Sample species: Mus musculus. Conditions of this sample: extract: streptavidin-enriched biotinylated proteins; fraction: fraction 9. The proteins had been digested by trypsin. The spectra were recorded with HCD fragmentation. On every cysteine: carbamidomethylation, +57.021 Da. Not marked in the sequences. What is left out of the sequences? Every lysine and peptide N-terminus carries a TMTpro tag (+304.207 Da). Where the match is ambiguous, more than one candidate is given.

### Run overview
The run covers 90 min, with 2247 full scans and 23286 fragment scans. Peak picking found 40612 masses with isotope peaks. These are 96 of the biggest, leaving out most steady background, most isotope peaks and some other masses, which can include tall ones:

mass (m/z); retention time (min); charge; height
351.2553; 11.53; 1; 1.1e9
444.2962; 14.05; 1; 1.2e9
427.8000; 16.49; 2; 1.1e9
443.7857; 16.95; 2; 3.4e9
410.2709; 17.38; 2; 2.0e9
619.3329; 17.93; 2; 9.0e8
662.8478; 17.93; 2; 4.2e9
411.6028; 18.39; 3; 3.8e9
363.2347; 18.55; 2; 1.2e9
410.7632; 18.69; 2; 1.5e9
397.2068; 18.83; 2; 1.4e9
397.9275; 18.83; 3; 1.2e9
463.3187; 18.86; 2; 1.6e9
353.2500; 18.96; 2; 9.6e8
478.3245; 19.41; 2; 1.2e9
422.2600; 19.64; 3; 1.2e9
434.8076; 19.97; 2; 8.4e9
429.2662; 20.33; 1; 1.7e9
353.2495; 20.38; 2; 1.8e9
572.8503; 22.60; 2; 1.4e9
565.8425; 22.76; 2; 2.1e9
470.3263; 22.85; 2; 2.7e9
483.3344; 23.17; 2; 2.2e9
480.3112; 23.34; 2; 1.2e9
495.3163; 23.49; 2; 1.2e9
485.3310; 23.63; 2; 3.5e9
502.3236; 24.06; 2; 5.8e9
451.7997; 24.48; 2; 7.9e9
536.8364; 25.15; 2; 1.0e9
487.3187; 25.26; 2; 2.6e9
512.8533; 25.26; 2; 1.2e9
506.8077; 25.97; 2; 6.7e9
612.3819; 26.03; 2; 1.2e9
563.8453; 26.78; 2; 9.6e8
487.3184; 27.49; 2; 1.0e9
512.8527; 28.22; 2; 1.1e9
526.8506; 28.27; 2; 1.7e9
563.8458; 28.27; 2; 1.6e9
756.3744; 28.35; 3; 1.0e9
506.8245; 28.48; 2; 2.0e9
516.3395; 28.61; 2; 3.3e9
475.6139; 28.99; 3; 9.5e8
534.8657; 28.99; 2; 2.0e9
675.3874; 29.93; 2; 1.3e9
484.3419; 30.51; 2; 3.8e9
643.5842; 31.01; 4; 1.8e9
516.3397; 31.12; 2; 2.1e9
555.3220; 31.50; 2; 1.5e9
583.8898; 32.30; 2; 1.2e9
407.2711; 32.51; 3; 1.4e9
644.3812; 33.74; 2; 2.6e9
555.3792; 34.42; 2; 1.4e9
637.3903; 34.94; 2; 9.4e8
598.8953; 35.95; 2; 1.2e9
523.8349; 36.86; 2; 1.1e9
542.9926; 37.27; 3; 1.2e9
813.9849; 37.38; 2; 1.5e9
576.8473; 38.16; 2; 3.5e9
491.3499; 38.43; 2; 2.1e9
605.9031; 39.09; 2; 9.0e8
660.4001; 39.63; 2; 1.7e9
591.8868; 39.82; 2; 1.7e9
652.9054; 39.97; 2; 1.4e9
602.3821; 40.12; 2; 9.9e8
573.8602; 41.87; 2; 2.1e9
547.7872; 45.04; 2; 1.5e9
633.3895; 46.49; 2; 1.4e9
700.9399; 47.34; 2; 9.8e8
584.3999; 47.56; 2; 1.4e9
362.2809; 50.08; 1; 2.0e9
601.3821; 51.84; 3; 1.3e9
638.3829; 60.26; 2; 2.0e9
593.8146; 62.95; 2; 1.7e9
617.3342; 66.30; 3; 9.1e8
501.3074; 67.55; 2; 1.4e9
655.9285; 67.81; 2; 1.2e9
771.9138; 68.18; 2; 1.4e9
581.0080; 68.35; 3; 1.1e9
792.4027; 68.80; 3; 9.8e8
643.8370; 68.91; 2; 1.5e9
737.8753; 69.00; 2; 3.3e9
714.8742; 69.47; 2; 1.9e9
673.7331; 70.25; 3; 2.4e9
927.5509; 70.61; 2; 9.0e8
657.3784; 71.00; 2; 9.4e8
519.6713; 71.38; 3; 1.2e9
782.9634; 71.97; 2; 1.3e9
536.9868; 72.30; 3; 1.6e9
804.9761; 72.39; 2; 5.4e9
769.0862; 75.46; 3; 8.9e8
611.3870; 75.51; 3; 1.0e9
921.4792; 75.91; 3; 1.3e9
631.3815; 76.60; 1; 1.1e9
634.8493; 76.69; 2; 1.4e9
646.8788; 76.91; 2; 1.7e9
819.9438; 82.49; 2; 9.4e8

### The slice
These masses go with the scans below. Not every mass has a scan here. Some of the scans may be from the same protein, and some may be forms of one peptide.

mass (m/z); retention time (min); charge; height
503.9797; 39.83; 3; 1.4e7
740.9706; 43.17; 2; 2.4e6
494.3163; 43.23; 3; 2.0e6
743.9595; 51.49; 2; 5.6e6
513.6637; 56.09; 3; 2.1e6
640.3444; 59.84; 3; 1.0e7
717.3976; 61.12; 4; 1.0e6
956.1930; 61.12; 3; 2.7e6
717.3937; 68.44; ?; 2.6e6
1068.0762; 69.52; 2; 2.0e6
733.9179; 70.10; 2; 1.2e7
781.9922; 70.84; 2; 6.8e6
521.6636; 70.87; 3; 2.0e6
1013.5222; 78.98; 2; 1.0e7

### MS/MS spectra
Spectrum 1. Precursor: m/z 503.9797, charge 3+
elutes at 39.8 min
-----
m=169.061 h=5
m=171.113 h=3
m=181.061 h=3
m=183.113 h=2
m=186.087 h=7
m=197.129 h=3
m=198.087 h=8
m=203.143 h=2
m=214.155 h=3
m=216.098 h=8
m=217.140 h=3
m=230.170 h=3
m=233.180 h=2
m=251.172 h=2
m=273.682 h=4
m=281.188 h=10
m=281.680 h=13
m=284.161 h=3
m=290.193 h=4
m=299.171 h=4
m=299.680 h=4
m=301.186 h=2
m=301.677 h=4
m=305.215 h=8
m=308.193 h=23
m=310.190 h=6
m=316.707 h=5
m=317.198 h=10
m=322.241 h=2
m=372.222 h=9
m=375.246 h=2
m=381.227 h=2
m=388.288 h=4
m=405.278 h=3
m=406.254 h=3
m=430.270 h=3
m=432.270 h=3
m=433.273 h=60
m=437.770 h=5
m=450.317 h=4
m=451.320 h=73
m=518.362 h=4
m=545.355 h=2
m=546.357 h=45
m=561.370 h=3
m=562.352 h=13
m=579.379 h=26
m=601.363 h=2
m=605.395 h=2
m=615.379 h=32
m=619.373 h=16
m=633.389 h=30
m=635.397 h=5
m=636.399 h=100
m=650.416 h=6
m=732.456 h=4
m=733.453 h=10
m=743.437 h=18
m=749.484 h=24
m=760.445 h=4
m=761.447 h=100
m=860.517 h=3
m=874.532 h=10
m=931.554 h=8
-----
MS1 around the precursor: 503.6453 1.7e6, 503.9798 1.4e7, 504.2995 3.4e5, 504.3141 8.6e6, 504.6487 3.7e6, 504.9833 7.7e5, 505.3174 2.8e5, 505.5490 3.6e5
Proposed sequence: QLSQLGQK (confident, 99%)
Fragment assignments: 171.113 -> int. LG, 186.087 -> int. GQ, 198.087 -> int. SQ-H2O, 216.098 -> int. SQ, 281.680 -> y2-NH3^2+, 290.193 -> y2^2+, 299.171 -> int. QLG, 305.215 -> whole tag, 310.190 -> y3-NH3^2+, 375.246 -> y4^2+, 405.278 -> a1, 433.273 -> b1, 451.320 -> y1, 518.362 -> a2, 546.357 -> b2, 561.370 -> y2-H2O, 562.352 -> y2-NH3, 579.379 -> y2, 605.395 -> a3, 615.379 -> b3-H2O, 619.373 -> y3-NH3, 633.389 -> b3, 636.399 -> y3, 732.456 -> y4-NH3, 733.453 -> a4, 743.437 -> b4-H2O, 749.484 -> y4, 761.447 -> b4, 860.517 -> y5-NH3, 874.532 -> b5, 931.554 -> b6

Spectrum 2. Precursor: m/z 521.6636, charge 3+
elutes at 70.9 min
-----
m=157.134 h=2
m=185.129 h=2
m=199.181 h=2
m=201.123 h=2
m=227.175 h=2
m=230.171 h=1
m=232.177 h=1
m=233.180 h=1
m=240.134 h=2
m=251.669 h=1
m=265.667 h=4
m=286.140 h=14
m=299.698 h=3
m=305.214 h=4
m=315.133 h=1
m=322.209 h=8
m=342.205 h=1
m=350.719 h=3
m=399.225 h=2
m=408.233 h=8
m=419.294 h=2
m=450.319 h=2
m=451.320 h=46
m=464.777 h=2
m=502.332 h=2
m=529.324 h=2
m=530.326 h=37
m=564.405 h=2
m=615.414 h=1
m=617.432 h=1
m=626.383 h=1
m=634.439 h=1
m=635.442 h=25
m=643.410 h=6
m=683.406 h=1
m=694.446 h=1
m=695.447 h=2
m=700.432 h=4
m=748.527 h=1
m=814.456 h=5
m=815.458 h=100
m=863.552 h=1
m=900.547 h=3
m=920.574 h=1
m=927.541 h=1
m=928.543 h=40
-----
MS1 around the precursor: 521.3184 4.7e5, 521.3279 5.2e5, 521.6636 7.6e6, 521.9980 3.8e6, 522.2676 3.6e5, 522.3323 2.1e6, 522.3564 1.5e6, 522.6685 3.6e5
Proposed sequence: PQLGDLLAK (confident, 98%)
Fragment assignments: 157.134 -> int. LA-CO, 185.129 -> int. LA, 199.181 -> int. LL-CO, 227.175 -> int. LL, 286.140 -> int. LGD, 305.214 -> whole tag, 342.205 -> int. DLL, 399.225 -> int. LGDL, 451.320 -> y1, 502.332 -> a2, 530.326 -> b2, 615.414 -> a3, 617.432 -> y3-H2O, 626.383 -> b3-NH3, 635.442 -> y3, 643.410 -> b3, 683.406 -> b4-NH3, 700.432 -> b4, 748.527 -> y4, 815.458 -> b5, 863.552 -> y5, 900.547 -> a6, 920.574 -> y6, 928.543 -> b6

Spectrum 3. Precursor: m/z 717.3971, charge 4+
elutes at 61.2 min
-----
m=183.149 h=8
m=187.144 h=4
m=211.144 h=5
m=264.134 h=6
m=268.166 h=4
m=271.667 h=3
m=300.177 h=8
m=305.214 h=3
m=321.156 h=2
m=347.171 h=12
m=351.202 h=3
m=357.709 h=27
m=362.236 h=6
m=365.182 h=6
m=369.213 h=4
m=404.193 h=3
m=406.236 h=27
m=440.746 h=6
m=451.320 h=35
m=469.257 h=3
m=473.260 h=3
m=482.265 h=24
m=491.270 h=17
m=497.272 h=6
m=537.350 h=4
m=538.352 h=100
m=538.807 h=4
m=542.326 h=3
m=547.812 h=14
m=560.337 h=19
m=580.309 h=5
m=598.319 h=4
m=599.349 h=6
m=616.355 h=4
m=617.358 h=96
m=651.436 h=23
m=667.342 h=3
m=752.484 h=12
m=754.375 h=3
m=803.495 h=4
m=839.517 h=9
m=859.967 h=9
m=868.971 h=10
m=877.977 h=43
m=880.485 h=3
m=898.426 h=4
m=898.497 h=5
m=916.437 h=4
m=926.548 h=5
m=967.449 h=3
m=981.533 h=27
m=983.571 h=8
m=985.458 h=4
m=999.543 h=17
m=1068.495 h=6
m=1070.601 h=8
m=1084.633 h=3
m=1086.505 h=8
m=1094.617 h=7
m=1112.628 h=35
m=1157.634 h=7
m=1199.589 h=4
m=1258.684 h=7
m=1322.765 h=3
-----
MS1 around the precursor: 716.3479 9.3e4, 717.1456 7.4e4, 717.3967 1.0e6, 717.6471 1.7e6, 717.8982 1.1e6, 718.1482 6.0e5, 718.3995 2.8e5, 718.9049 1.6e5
Proposed sequence: GPTGPPSTLPLGTQTSSGSSTLSK (confident, 99%)
Fragment assignments: 183.149 -> int. LP-CO, 211.144 -> int. LP, 268.166 -> int. PLG, 305.214 -> whole tag, 362.236 -> b1, 369.213 -> int. PLGT, 451.320 -> y1, 497.272 -> int. PLGTQ, 538.352 -> y2, 542.326 -> b3-H2O, 560.337 -> b3, 598.319 -> int. PLGTQT, 599.349 -> b4-H2O, 617.358 -> b4, 651.436 -> y3, 752.484 -> y4, 839.517 -> y5, 868.971 -> y15-H2O^2+, 877.977 -> y15^2+, 880.485 -> b7-H2O, 898.497 -> b7, 926.548 -> y6, 981.533 -> b8-H2O, 983.571 -> y7, 999.543 -> b8, 1070.601 -> y8, 1084.633 -> a9, 1094.617 -> b9-H2O, 1112.628 -> b9, 1157.634 -> y9, 1258.684 -> y10, 1322.765 -> b11

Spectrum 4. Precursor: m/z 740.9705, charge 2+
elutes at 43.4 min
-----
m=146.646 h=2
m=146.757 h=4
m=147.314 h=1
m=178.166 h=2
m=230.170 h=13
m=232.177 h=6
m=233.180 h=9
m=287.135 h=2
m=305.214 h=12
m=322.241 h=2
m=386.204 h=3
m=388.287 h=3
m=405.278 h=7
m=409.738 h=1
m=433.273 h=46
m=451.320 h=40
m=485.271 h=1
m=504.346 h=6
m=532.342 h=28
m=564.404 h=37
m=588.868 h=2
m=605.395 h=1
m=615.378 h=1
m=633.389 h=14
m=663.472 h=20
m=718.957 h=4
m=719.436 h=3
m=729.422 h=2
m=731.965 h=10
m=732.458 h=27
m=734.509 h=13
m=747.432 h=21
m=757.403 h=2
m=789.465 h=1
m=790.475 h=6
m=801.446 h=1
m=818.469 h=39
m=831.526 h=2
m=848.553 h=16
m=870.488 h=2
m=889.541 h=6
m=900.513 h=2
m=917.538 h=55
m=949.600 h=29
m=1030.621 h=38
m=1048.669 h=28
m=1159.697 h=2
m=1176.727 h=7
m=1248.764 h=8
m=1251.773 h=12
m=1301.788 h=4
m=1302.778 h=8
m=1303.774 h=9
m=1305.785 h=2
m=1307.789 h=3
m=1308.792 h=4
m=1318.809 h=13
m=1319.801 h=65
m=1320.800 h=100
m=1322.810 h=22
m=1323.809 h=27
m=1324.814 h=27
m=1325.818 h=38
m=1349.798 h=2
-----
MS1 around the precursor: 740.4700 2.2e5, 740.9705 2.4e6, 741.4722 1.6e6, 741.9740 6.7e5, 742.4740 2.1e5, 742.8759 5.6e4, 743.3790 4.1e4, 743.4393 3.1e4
Proposed sequence: QVTNAVLK (confident, 99%)
Fragment assignments: 287.135 -> int. TNA, 305.214 -> whole tag, 386.204 -> int. VTNA, 405.278 -> a1, 433.273 -> b1, 451.320 -> y1, 504.346 -> a2, 532.342 -> b2, 564.404 -> y2, 605.395 -> a3, 615.378 -> b3-H2O, 633.389 -> b3, 663.472 -> y3, 719.436 -> a4, 729.422 -> b4-H2O, 731.965 -> prec-H2O^2+, 732.458 -> prec-NH3^2+, 734.509 -> y4, 747.432 -> b4, 790.475 -> a5, 801.446 -> b5-NH3, 818.469 -> b5, 831.526 -> y5-NH3, 848.553 -> y5, 889.541 -> a6, 900.513 -> b6-NH3, 917.538 -> b6, 949.600 -> y6, 1030.621 -> b7, 1048.669 -> y7

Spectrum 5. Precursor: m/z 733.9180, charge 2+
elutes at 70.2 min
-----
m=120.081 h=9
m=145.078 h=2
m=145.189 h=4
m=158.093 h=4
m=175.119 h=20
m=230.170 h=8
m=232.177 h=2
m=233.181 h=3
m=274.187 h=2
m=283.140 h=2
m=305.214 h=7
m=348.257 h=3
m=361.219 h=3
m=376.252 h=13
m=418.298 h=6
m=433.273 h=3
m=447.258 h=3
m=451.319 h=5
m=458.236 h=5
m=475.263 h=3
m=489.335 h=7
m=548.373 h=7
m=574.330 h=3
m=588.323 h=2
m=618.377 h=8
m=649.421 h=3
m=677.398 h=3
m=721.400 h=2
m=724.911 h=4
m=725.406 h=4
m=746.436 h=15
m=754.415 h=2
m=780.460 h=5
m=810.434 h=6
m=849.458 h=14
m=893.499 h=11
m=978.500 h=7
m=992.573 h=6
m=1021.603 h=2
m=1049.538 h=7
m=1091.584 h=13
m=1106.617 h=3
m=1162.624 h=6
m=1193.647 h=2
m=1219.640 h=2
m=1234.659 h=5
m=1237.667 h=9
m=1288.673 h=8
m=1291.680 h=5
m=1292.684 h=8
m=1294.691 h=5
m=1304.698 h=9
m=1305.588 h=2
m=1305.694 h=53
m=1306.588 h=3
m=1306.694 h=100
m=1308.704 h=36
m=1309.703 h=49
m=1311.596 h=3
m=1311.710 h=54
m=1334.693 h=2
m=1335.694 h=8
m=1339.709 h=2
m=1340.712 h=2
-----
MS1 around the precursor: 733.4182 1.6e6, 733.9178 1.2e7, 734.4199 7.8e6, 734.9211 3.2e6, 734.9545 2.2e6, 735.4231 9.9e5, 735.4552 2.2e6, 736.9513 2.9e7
Proposed sequence: ALEQFVNSVR (confident, 99%)
Fragment assignments: 120.081 -> imm. F, 158.093 -> y1-NH3, 175.119 -> y1, 274.187 -> y2, 305.214 -> whole tag, 348.257 -> a1, 361.219 -> y3, 376.252 -> b1, 458.236 -> y4-NH3, 475.263 -> y4, 489.335 -> b2, 574.330 -> y5, 618.377 -> b3, 721.400 -> y6, 724.911 -> prec-H2O^2+, 725.406 -> prec-NH3^2+, 746.436 -> b4, 849.458 -> y7, 893.499 -> b5, 978.500 -> y8, 992.573 -> b6, 1091.584 -> y9, 1106.617 -> b7, 1193.647 -> b8

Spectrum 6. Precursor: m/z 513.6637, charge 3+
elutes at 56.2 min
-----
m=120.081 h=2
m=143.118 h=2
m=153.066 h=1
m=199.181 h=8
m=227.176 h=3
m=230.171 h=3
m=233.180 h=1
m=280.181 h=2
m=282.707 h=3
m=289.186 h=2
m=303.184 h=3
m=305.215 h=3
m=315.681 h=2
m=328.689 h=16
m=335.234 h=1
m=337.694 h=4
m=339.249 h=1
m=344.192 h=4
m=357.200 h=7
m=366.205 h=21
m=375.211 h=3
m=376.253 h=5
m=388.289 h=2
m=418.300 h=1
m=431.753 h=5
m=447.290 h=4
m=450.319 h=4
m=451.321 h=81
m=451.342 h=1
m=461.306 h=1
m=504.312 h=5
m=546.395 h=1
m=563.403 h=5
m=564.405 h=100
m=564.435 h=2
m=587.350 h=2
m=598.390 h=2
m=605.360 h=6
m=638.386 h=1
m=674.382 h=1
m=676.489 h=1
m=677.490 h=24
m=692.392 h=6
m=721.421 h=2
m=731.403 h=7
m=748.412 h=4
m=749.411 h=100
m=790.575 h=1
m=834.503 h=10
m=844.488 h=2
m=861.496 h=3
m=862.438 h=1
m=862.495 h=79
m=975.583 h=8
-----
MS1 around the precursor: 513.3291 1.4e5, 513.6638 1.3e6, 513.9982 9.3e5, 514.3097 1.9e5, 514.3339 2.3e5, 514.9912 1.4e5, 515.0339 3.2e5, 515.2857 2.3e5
Proposed sequence: AAGTSGLILK (confident, 99%)
Fragment assignments: 199.181 -> int. LI-CO, 227.176 -> int. LI, 282.707 -> y2^2+, 305.215 -> whole tag, 339.249 -> y3^2+, 376.253 -> b1, 447.290 -> b2, 451.321 -> y1, 504.312 -> b3, 546.395 -> y2-H2O, 564.405 -> y2, 587.350 -> b4-H2O, 605.360 -> b4, 674.382 -> b5-H2O, 677.490 -> y3, 692.392 -> b5, 721.421 -> a6, 731.403 -> b6-H2O, 749.411 -> b6, 790.575 -> y4, 834.503 -> a7, 844.488 -> b7-H2O, 862.495 -> b7, 975.583 -> b8

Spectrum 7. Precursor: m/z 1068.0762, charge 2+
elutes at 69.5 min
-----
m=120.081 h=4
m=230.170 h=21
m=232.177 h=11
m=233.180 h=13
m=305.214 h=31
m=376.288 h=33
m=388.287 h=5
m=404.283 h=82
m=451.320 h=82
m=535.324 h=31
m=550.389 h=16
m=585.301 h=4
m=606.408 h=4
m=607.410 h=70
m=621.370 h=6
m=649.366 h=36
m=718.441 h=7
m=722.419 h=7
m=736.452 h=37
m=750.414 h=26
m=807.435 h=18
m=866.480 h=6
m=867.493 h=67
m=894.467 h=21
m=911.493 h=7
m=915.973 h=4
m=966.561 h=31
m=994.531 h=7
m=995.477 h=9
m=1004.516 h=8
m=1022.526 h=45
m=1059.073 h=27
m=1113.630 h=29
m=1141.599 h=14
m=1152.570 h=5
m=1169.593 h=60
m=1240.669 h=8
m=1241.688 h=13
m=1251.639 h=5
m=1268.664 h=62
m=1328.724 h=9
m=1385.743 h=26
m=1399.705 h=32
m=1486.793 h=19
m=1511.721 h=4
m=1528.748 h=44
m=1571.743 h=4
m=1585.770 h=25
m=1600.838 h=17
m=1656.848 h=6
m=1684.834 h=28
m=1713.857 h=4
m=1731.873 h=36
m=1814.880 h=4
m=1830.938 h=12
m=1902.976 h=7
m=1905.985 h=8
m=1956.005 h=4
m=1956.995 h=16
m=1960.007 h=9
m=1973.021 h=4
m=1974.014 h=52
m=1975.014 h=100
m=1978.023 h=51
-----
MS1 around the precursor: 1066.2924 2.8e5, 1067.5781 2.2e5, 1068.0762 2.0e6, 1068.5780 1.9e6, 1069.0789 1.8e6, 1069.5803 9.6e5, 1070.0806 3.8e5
Proposed sequence: VMNTGSQFVMEGVK (confident, 99%)
Fragment assignments: 120.081 -> imm. F, 305.214 -> whole tag, 376.288 -> a1, 404.283 -> b1, 451.320 -> y1, 535.324 -> b2, 550.389 -> y2, 607.410 -> y3, 621.370 -> a3, 649.366 -> b3, 718.441 -> y4-H2O, 722.419 -> a4, 736.452 -> y4, 750.414 -> b4, 807.435 -> b5, 867.493 -> y5, 894.467 -> b6, 966.561 -> y6, 994.531 -> a7, 1004.516 -> b7-H2O, 1022.526 -> b7, 1059.073 -> prec-H2O^2+, 1113.630 -> y7, 1141.599 -> a8, 1152.570 -> b8-NH3, 1169.593 -> b8, 1240.669 -> a9, 1241.688 -> y8, 1251.639 -> b9-NH3, 1268.664 -> b9, 1328.724 -> y9, 1385.743 -> y10, 1399.705 -> b10, 1486.793 -> y11, 1511.721 -> b11-NH3, 1528.748 -> b11, 1585.770 -> b12, 1600.838 -> y12, 1656.848 -> a13, 1684.834 -> b13, 1713.857 -> y13-H2O, 1731.873 -> y13

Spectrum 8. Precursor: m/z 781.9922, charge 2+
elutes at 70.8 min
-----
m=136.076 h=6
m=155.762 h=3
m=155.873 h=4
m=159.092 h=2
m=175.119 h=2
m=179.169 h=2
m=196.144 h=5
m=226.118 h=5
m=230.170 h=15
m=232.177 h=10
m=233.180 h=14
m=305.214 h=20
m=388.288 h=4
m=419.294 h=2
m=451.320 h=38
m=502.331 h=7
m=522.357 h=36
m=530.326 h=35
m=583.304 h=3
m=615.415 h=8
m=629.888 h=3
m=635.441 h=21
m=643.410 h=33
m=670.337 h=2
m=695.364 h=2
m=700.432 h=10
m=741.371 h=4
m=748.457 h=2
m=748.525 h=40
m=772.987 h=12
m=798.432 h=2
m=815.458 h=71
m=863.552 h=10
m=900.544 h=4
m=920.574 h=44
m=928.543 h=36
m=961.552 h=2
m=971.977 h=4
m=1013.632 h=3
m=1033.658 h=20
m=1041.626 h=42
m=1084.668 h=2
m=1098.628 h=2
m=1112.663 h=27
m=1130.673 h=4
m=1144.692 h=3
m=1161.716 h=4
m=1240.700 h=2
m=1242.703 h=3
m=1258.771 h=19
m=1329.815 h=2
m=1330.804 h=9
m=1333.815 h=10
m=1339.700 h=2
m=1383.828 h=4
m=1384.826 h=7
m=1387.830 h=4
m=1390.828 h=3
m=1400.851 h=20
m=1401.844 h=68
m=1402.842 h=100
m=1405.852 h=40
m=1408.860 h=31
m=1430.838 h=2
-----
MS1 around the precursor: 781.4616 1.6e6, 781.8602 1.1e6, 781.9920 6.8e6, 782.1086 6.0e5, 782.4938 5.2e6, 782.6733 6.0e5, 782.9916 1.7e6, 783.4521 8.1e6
The same neutral mass as scan 2, in a different charge state and at about the same time. Shared peaks include that scan's b4, b5, b6, y1, y3, y4, y5 and y6.
Proposed sequence: PQLGDLLAK (confident, 99%)
Fragment assignments: 305.214 -> whole tag, 451.320 -> y1, 502.331 -> a2, 522.357 -> y2, 530.326 -> b2, 615.415 -> a3, 635.441 -> y3, 643.410 -> b3, 700.432 -> b4, 748.525 -> y4, 772.987 -> prec-H2O^2+, 798.432 -> b5-NH3, 815.458 -> b5, 863.552 -> y5, 900.544 -> a6, 920.574 -> y6, 928.543 -> b6, 1013.632 -> a7, 1033.658 -> y7, 1041.626 -> b7, 1084.668 -> a8, 1112.663 -> b8, 1144.692 -> y8-NH3, 1161.716 -> y8

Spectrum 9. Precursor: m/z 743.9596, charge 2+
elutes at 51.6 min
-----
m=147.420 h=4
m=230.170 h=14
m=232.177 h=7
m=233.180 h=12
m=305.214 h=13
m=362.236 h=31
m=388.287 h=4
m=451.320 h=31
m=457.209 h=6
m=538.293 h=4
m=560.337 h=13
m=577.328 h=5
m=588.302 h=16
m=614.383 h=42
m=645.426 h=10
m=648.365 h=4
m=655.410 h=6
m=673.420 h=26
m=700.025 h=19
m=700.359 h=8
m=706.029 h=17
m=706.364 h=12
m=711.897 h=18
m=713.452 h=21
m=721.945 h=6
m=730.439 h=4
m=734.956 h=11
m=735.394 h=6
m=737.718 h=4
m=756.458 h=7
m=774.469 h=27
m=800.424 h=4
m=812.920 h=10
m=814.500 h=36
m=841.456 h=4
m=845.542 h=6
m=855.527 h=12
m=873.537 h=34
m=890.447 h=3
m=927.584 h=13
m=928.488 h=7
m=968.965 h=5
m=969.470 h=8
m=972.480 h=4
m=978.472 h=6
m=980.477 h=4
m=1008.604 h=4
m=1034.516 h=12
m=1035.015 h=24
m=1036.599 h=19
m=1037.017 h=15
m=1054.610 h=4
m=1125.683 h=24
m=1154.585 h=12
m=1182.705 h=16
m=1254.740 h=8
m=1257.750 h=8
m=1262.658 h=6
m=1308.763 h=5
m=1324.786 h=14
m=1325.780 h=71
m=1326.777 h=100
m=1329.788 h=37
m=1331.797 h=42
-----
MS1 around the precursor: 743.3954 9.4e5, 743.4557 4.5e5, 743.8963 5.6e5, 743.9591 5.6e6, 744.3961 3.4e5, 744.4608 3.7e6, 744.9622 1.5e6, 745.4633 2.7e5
Proposed sequence: GPTLTVYK (confident, 99%)
Fragment assignments: 305.214 -> whole tag, 362.236 -> b1, 451.320 -> y1, 560.337 -> b3, 614.383 -> y2, 645.426 -> a4, 655.410 -> b4-H2O, 673.420 -> b4, 713.452 -> y3, 734.956 -> prec-H2O^2+, 756.458 -> b5-H2O, 774.469 -> b5, 814.500 -> y4, 845.542 -> a6, 855.527 -> b6-H2O, 873.537 -> b6, 927.584 -> y5, 1008.604 -> a7, 1036.599 -> b7, 1125.683 -> y7

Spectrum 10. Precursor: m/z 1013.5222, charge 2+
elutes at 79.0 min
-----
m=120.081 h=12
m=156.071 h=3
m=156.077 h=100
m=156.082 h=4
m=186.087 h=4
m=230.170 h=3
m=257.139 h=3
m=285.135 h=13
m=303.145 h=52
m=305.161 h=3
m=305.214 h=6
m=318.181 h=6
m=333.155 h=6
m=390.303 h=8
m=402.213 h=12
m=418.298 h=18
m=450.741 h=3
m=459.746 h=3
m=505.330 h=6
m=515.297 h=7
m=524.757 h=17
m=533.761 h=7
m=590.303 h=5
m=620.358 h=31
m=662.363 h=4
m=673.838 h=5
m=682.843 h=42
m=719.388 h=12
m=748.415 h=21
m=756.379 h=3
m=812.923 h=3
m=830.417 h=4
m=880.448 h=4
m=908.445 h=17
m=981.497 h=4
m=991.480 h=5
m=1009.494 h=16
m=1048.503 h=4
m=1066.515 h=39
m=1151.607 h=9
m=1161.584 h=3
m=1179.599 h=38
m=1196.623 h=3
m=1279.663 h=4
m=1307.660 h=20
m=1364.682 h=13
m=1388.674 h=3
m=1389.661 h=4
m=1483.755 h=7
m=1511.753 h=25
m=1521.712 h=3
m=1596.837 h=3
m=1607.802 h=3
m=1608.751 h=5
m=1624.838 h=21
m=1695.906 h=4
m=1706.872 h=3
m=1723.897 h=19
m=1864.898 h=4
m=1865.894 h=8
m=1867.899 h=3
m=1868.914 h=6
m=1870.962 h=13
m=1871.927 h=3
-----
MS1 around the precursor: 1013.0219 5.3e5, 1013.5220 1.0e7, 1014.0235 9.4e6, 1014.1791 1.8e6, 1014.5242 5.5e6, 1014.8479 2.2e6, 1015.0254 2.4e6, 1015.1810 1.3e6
Proposed sequence: LSDQCTGLQGFLVFH (confident, 99%)
Fragment assignments: 120.081 -> imm. F, 156.077 -> y1, 186.087 -> int. QG, 285.135 -> y2-H2O, 303.145 -> y2, 305.214 -> whole tag, 318.181 -> int. GFL, 333.155 -> int. QGF, 390.303 -> a1, 402.213 -> y3, 418.298 -> b1, 505.330 -> b2, 515.297 -> y4, 620.358 -> b3, 662.363 -> y5, 719.388 -> y6, 748.415 -> b4, 830.417 -> y7-NH3, 880.448 -> a5, 908.445 -> b5, 981.497 -> a6, 991.480 -> b6-H2O, 1009.494 -> b6, 1048.503 -> b7-H2O, 1066.515 -> b7, 1151.607 -> a8, 1161.584 -> b8-H2O, 1179.599 -> b8, 1279.663 -> a9, 1307.660 -> b9, 1364.682 -> b10, 1388.674 -> y12-H2O, 1389.661 -> y12-NH3, 1483.755 -> a11, 1511.753 -> b11, 1521.712 -> y13, 1596.837 -> a12, 1607.802 -> b12-NH3, 1608.751 -> y14, 1624.838 -> b12, 1695.906 -> a13, 1706.872 -> b13-NH3, 1723.897 -> b13, 1870.962 -> b14

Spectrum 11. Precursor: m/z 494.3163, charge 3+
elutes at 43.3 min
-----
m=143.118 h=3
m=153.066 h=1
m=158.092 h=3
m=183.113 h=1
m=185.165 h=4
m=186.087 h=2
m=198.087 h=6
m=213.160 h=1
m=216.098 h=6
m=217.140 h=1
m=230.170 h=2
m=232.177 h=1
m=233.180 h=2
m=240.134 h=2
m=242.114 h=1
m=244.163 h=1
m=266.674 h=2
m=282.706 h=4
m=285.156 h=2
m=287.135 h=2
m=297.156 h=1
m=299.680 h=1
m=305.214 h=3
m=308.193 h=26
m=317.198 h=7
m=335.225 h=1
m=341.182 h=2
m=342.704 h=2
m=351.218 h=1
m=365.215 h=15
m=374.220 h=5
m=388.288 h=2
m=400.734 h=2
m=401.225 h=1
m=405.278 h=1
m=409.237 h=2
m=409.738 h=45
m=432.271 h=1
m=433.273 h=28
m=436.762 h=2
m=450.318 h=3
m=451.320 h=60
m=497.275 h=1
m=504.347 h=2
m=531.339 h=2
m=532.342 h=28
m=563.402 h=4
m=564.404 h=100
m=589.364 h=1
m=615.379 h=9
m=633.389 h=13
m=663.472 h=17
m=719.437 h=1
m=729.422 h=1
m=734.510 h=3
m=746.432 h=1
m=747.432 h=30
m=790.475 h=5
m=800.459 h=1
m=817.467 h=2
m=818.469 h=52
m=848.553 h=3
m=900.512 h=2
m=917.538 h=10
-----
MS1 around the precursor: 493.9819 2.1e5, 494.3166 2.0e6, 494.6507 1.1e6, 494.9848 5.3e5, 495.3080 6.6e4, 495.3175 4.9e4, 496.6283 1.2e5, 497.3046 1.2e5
The same neutral mass as scan 4, at another charge and at about the same time. The peaks in common include that scan's b4, b5, b6, y1, y2, y3, y4 and y5.
Proposed sequence: QVTNAVLK (confident, 99%)
Fragment assignments: 158.092 -> int. NA-CO, 185.165 -> int. VL-CO, 186.087 -> int. NA, 198.087 -> int. TN-H2O, 213.160 -> int. VL, 216.098 -> int. TN, 282.706 -> y2^2+, 285.156 -> int. NAV, 287.135 -> int. TNA, 305.214 -> whole tag, 405.278 -> a1, 433.273 -> b1, 451.320 -> y1, 504.347 -> a2, 532.342 -> b2, 564.404 -> y2, 615.379 -> b3-H2O, 633.389 -> b3, 663.472 -> y3, 719.437 -> a4, 729.422 -> b4-H2O, 734.510 -> y4, 747.432 -> b4, 790.475 -> a5, 800.459 -> b5-H2O, 818.469 -> b5, 848.553 -> y5, 900.512 -> b6-NH3, 917.538 -> b6

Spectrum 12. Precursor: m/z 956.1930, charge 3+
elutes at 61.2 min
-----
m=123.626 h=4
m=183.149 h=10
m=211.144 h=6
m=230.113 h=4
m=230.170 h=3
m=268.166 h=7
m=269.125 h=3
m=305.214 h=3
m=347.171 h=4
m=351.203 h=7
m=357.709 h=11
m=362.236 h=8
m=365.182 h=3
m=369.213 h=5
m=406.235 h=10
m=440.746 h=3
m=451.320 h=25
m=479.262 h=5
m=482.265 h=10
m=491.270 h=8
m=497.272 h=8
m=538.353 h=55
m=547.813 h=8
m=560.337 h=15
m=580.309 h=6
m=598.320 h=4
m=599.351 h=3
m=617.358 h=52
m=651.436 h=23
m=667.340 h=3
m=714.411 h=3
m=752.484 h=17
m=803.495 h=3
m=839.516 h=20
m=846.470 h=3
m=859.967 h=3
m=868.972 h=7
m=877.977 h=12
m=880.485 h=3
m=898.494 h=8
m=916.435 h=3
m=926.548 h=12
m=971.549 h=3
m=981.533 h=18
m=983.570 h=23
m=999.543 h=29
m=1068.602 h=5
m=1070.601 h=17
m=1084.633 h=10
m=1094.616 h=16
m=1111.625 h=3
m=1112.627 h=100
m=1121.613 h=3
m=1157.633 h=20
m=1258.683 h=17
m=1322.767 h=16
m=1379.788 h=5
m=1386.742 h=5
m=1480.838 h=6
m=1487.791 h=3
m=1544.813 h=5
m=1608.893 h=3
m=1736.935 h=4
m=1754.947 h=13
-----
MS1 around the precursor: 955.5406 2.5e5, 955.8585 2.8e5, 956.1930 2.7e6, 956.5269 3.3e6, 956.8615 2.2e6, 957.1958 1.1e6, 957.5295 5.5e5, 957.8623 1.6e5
The same neutral mass as scan 3, at another charge and at about the same time. The peaks in common include that scan's y4, y5, y6, y7, y8, y9, y10 and y15^2+.
Proposed sequence: GPTGPPSTLPLGTQTSSGSSTLSK (confident, 99%)
Fragment assignments: 183.149 -> int. LP-CO, 211.144 -> int. LP, 230.113 -> int. TQ, 268.166 -> int. PLG, 305.214 -> whole tag, 362.236 -> b1, 369.213 -> int. PLGT, 451.320 -> y1, 497.272 -> int. PLGTQ, 538.353 -> y2, 560.337 -> b3, 598.320 -> int. PLGTQT, 599.351 -> b4-H2O, 617.358 -> b4, 651.436 -> y3, 714.411 -> b5, 752.484 -> y4, 839.516 -> y5, 868.972 -> y15-H2O^2+, 877.977 -> y15^2+, 880.485 -> b7-H2O, 898.494 -> b7, 926.548 -> y6, 971.549 -> a8, 981.533 -> b8-H2O, 983.570 -> y7, 999.543 -> b8, 1070.601 -> y8, 1084.633 -> a9, 1094.616 -> b9-H2O, 1112.627 -> b9, 1157.633 -> y9, 1258.683 -> y10, 1322.767 -> b11, 1379.788 -> b12, 1386.742 -> y11, 1480.838 -> b13, 1487.791 -> y12, 1544.813 -> y13, 1608.893 -> b14, 1736.935 -> y15-H2O, 1754.947 -> y15

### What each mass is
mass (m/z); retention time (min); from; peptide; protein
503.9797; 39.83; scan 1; QLSQLGQK; Scfd1
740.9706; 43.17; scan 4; QVTNAVLK; Cul1
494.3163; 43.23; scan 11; QVTNAVLK; Cul1
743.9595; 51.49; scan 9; GPTLTVYK; Cul1
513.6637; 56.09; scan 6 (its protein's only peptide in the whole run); AAGTSGLILK; Itpka (rests on one peptide)
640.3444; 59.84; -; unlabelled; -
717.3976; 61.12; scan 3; GPTGPPSTLPLGTQTSSGSSTLSK; Asap1
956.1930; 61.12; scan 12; GPTGPPSTLPLGTQTSSGSSTLSK; Asap1
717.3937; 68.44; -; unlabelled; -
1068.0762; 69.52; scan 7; VMNTGSQFVMEGVK; Scfd1
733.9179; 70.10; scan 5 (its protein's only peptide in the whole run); ALEQFVNSVR; Cops3 (rests on one peptide)
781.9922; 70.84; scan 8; PQLGDLLAK; Asap1
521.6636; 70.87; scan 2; PQLGDLLAK; Asap1
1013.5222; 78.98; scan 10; LSDQCTGLQGFLVFH; Tuba4a

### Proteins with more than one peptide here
- Scans 1 and 7: 2 peptides of Sec1 family domain-containing protein 1 (Scfd1, Q8BRF7). These scans cover residues 520-533 and 632-639 of its 639 residues.
- Scans 2, 3, 8 and 12: 2 peptides of Arf-GAP with SH3 domain, ANK repeat and PH domain-containing protein 1 (Asap1, Q9QWY8). These scans cover residues 816-839 and 1011-1019 of its 1147 residues.
- Scans 4, 9 and 11: 2 peptides of Cullin-1 (Cul1, Q9WTX6). These scans cover residues 178-185 and 222-229 of its 776 residues.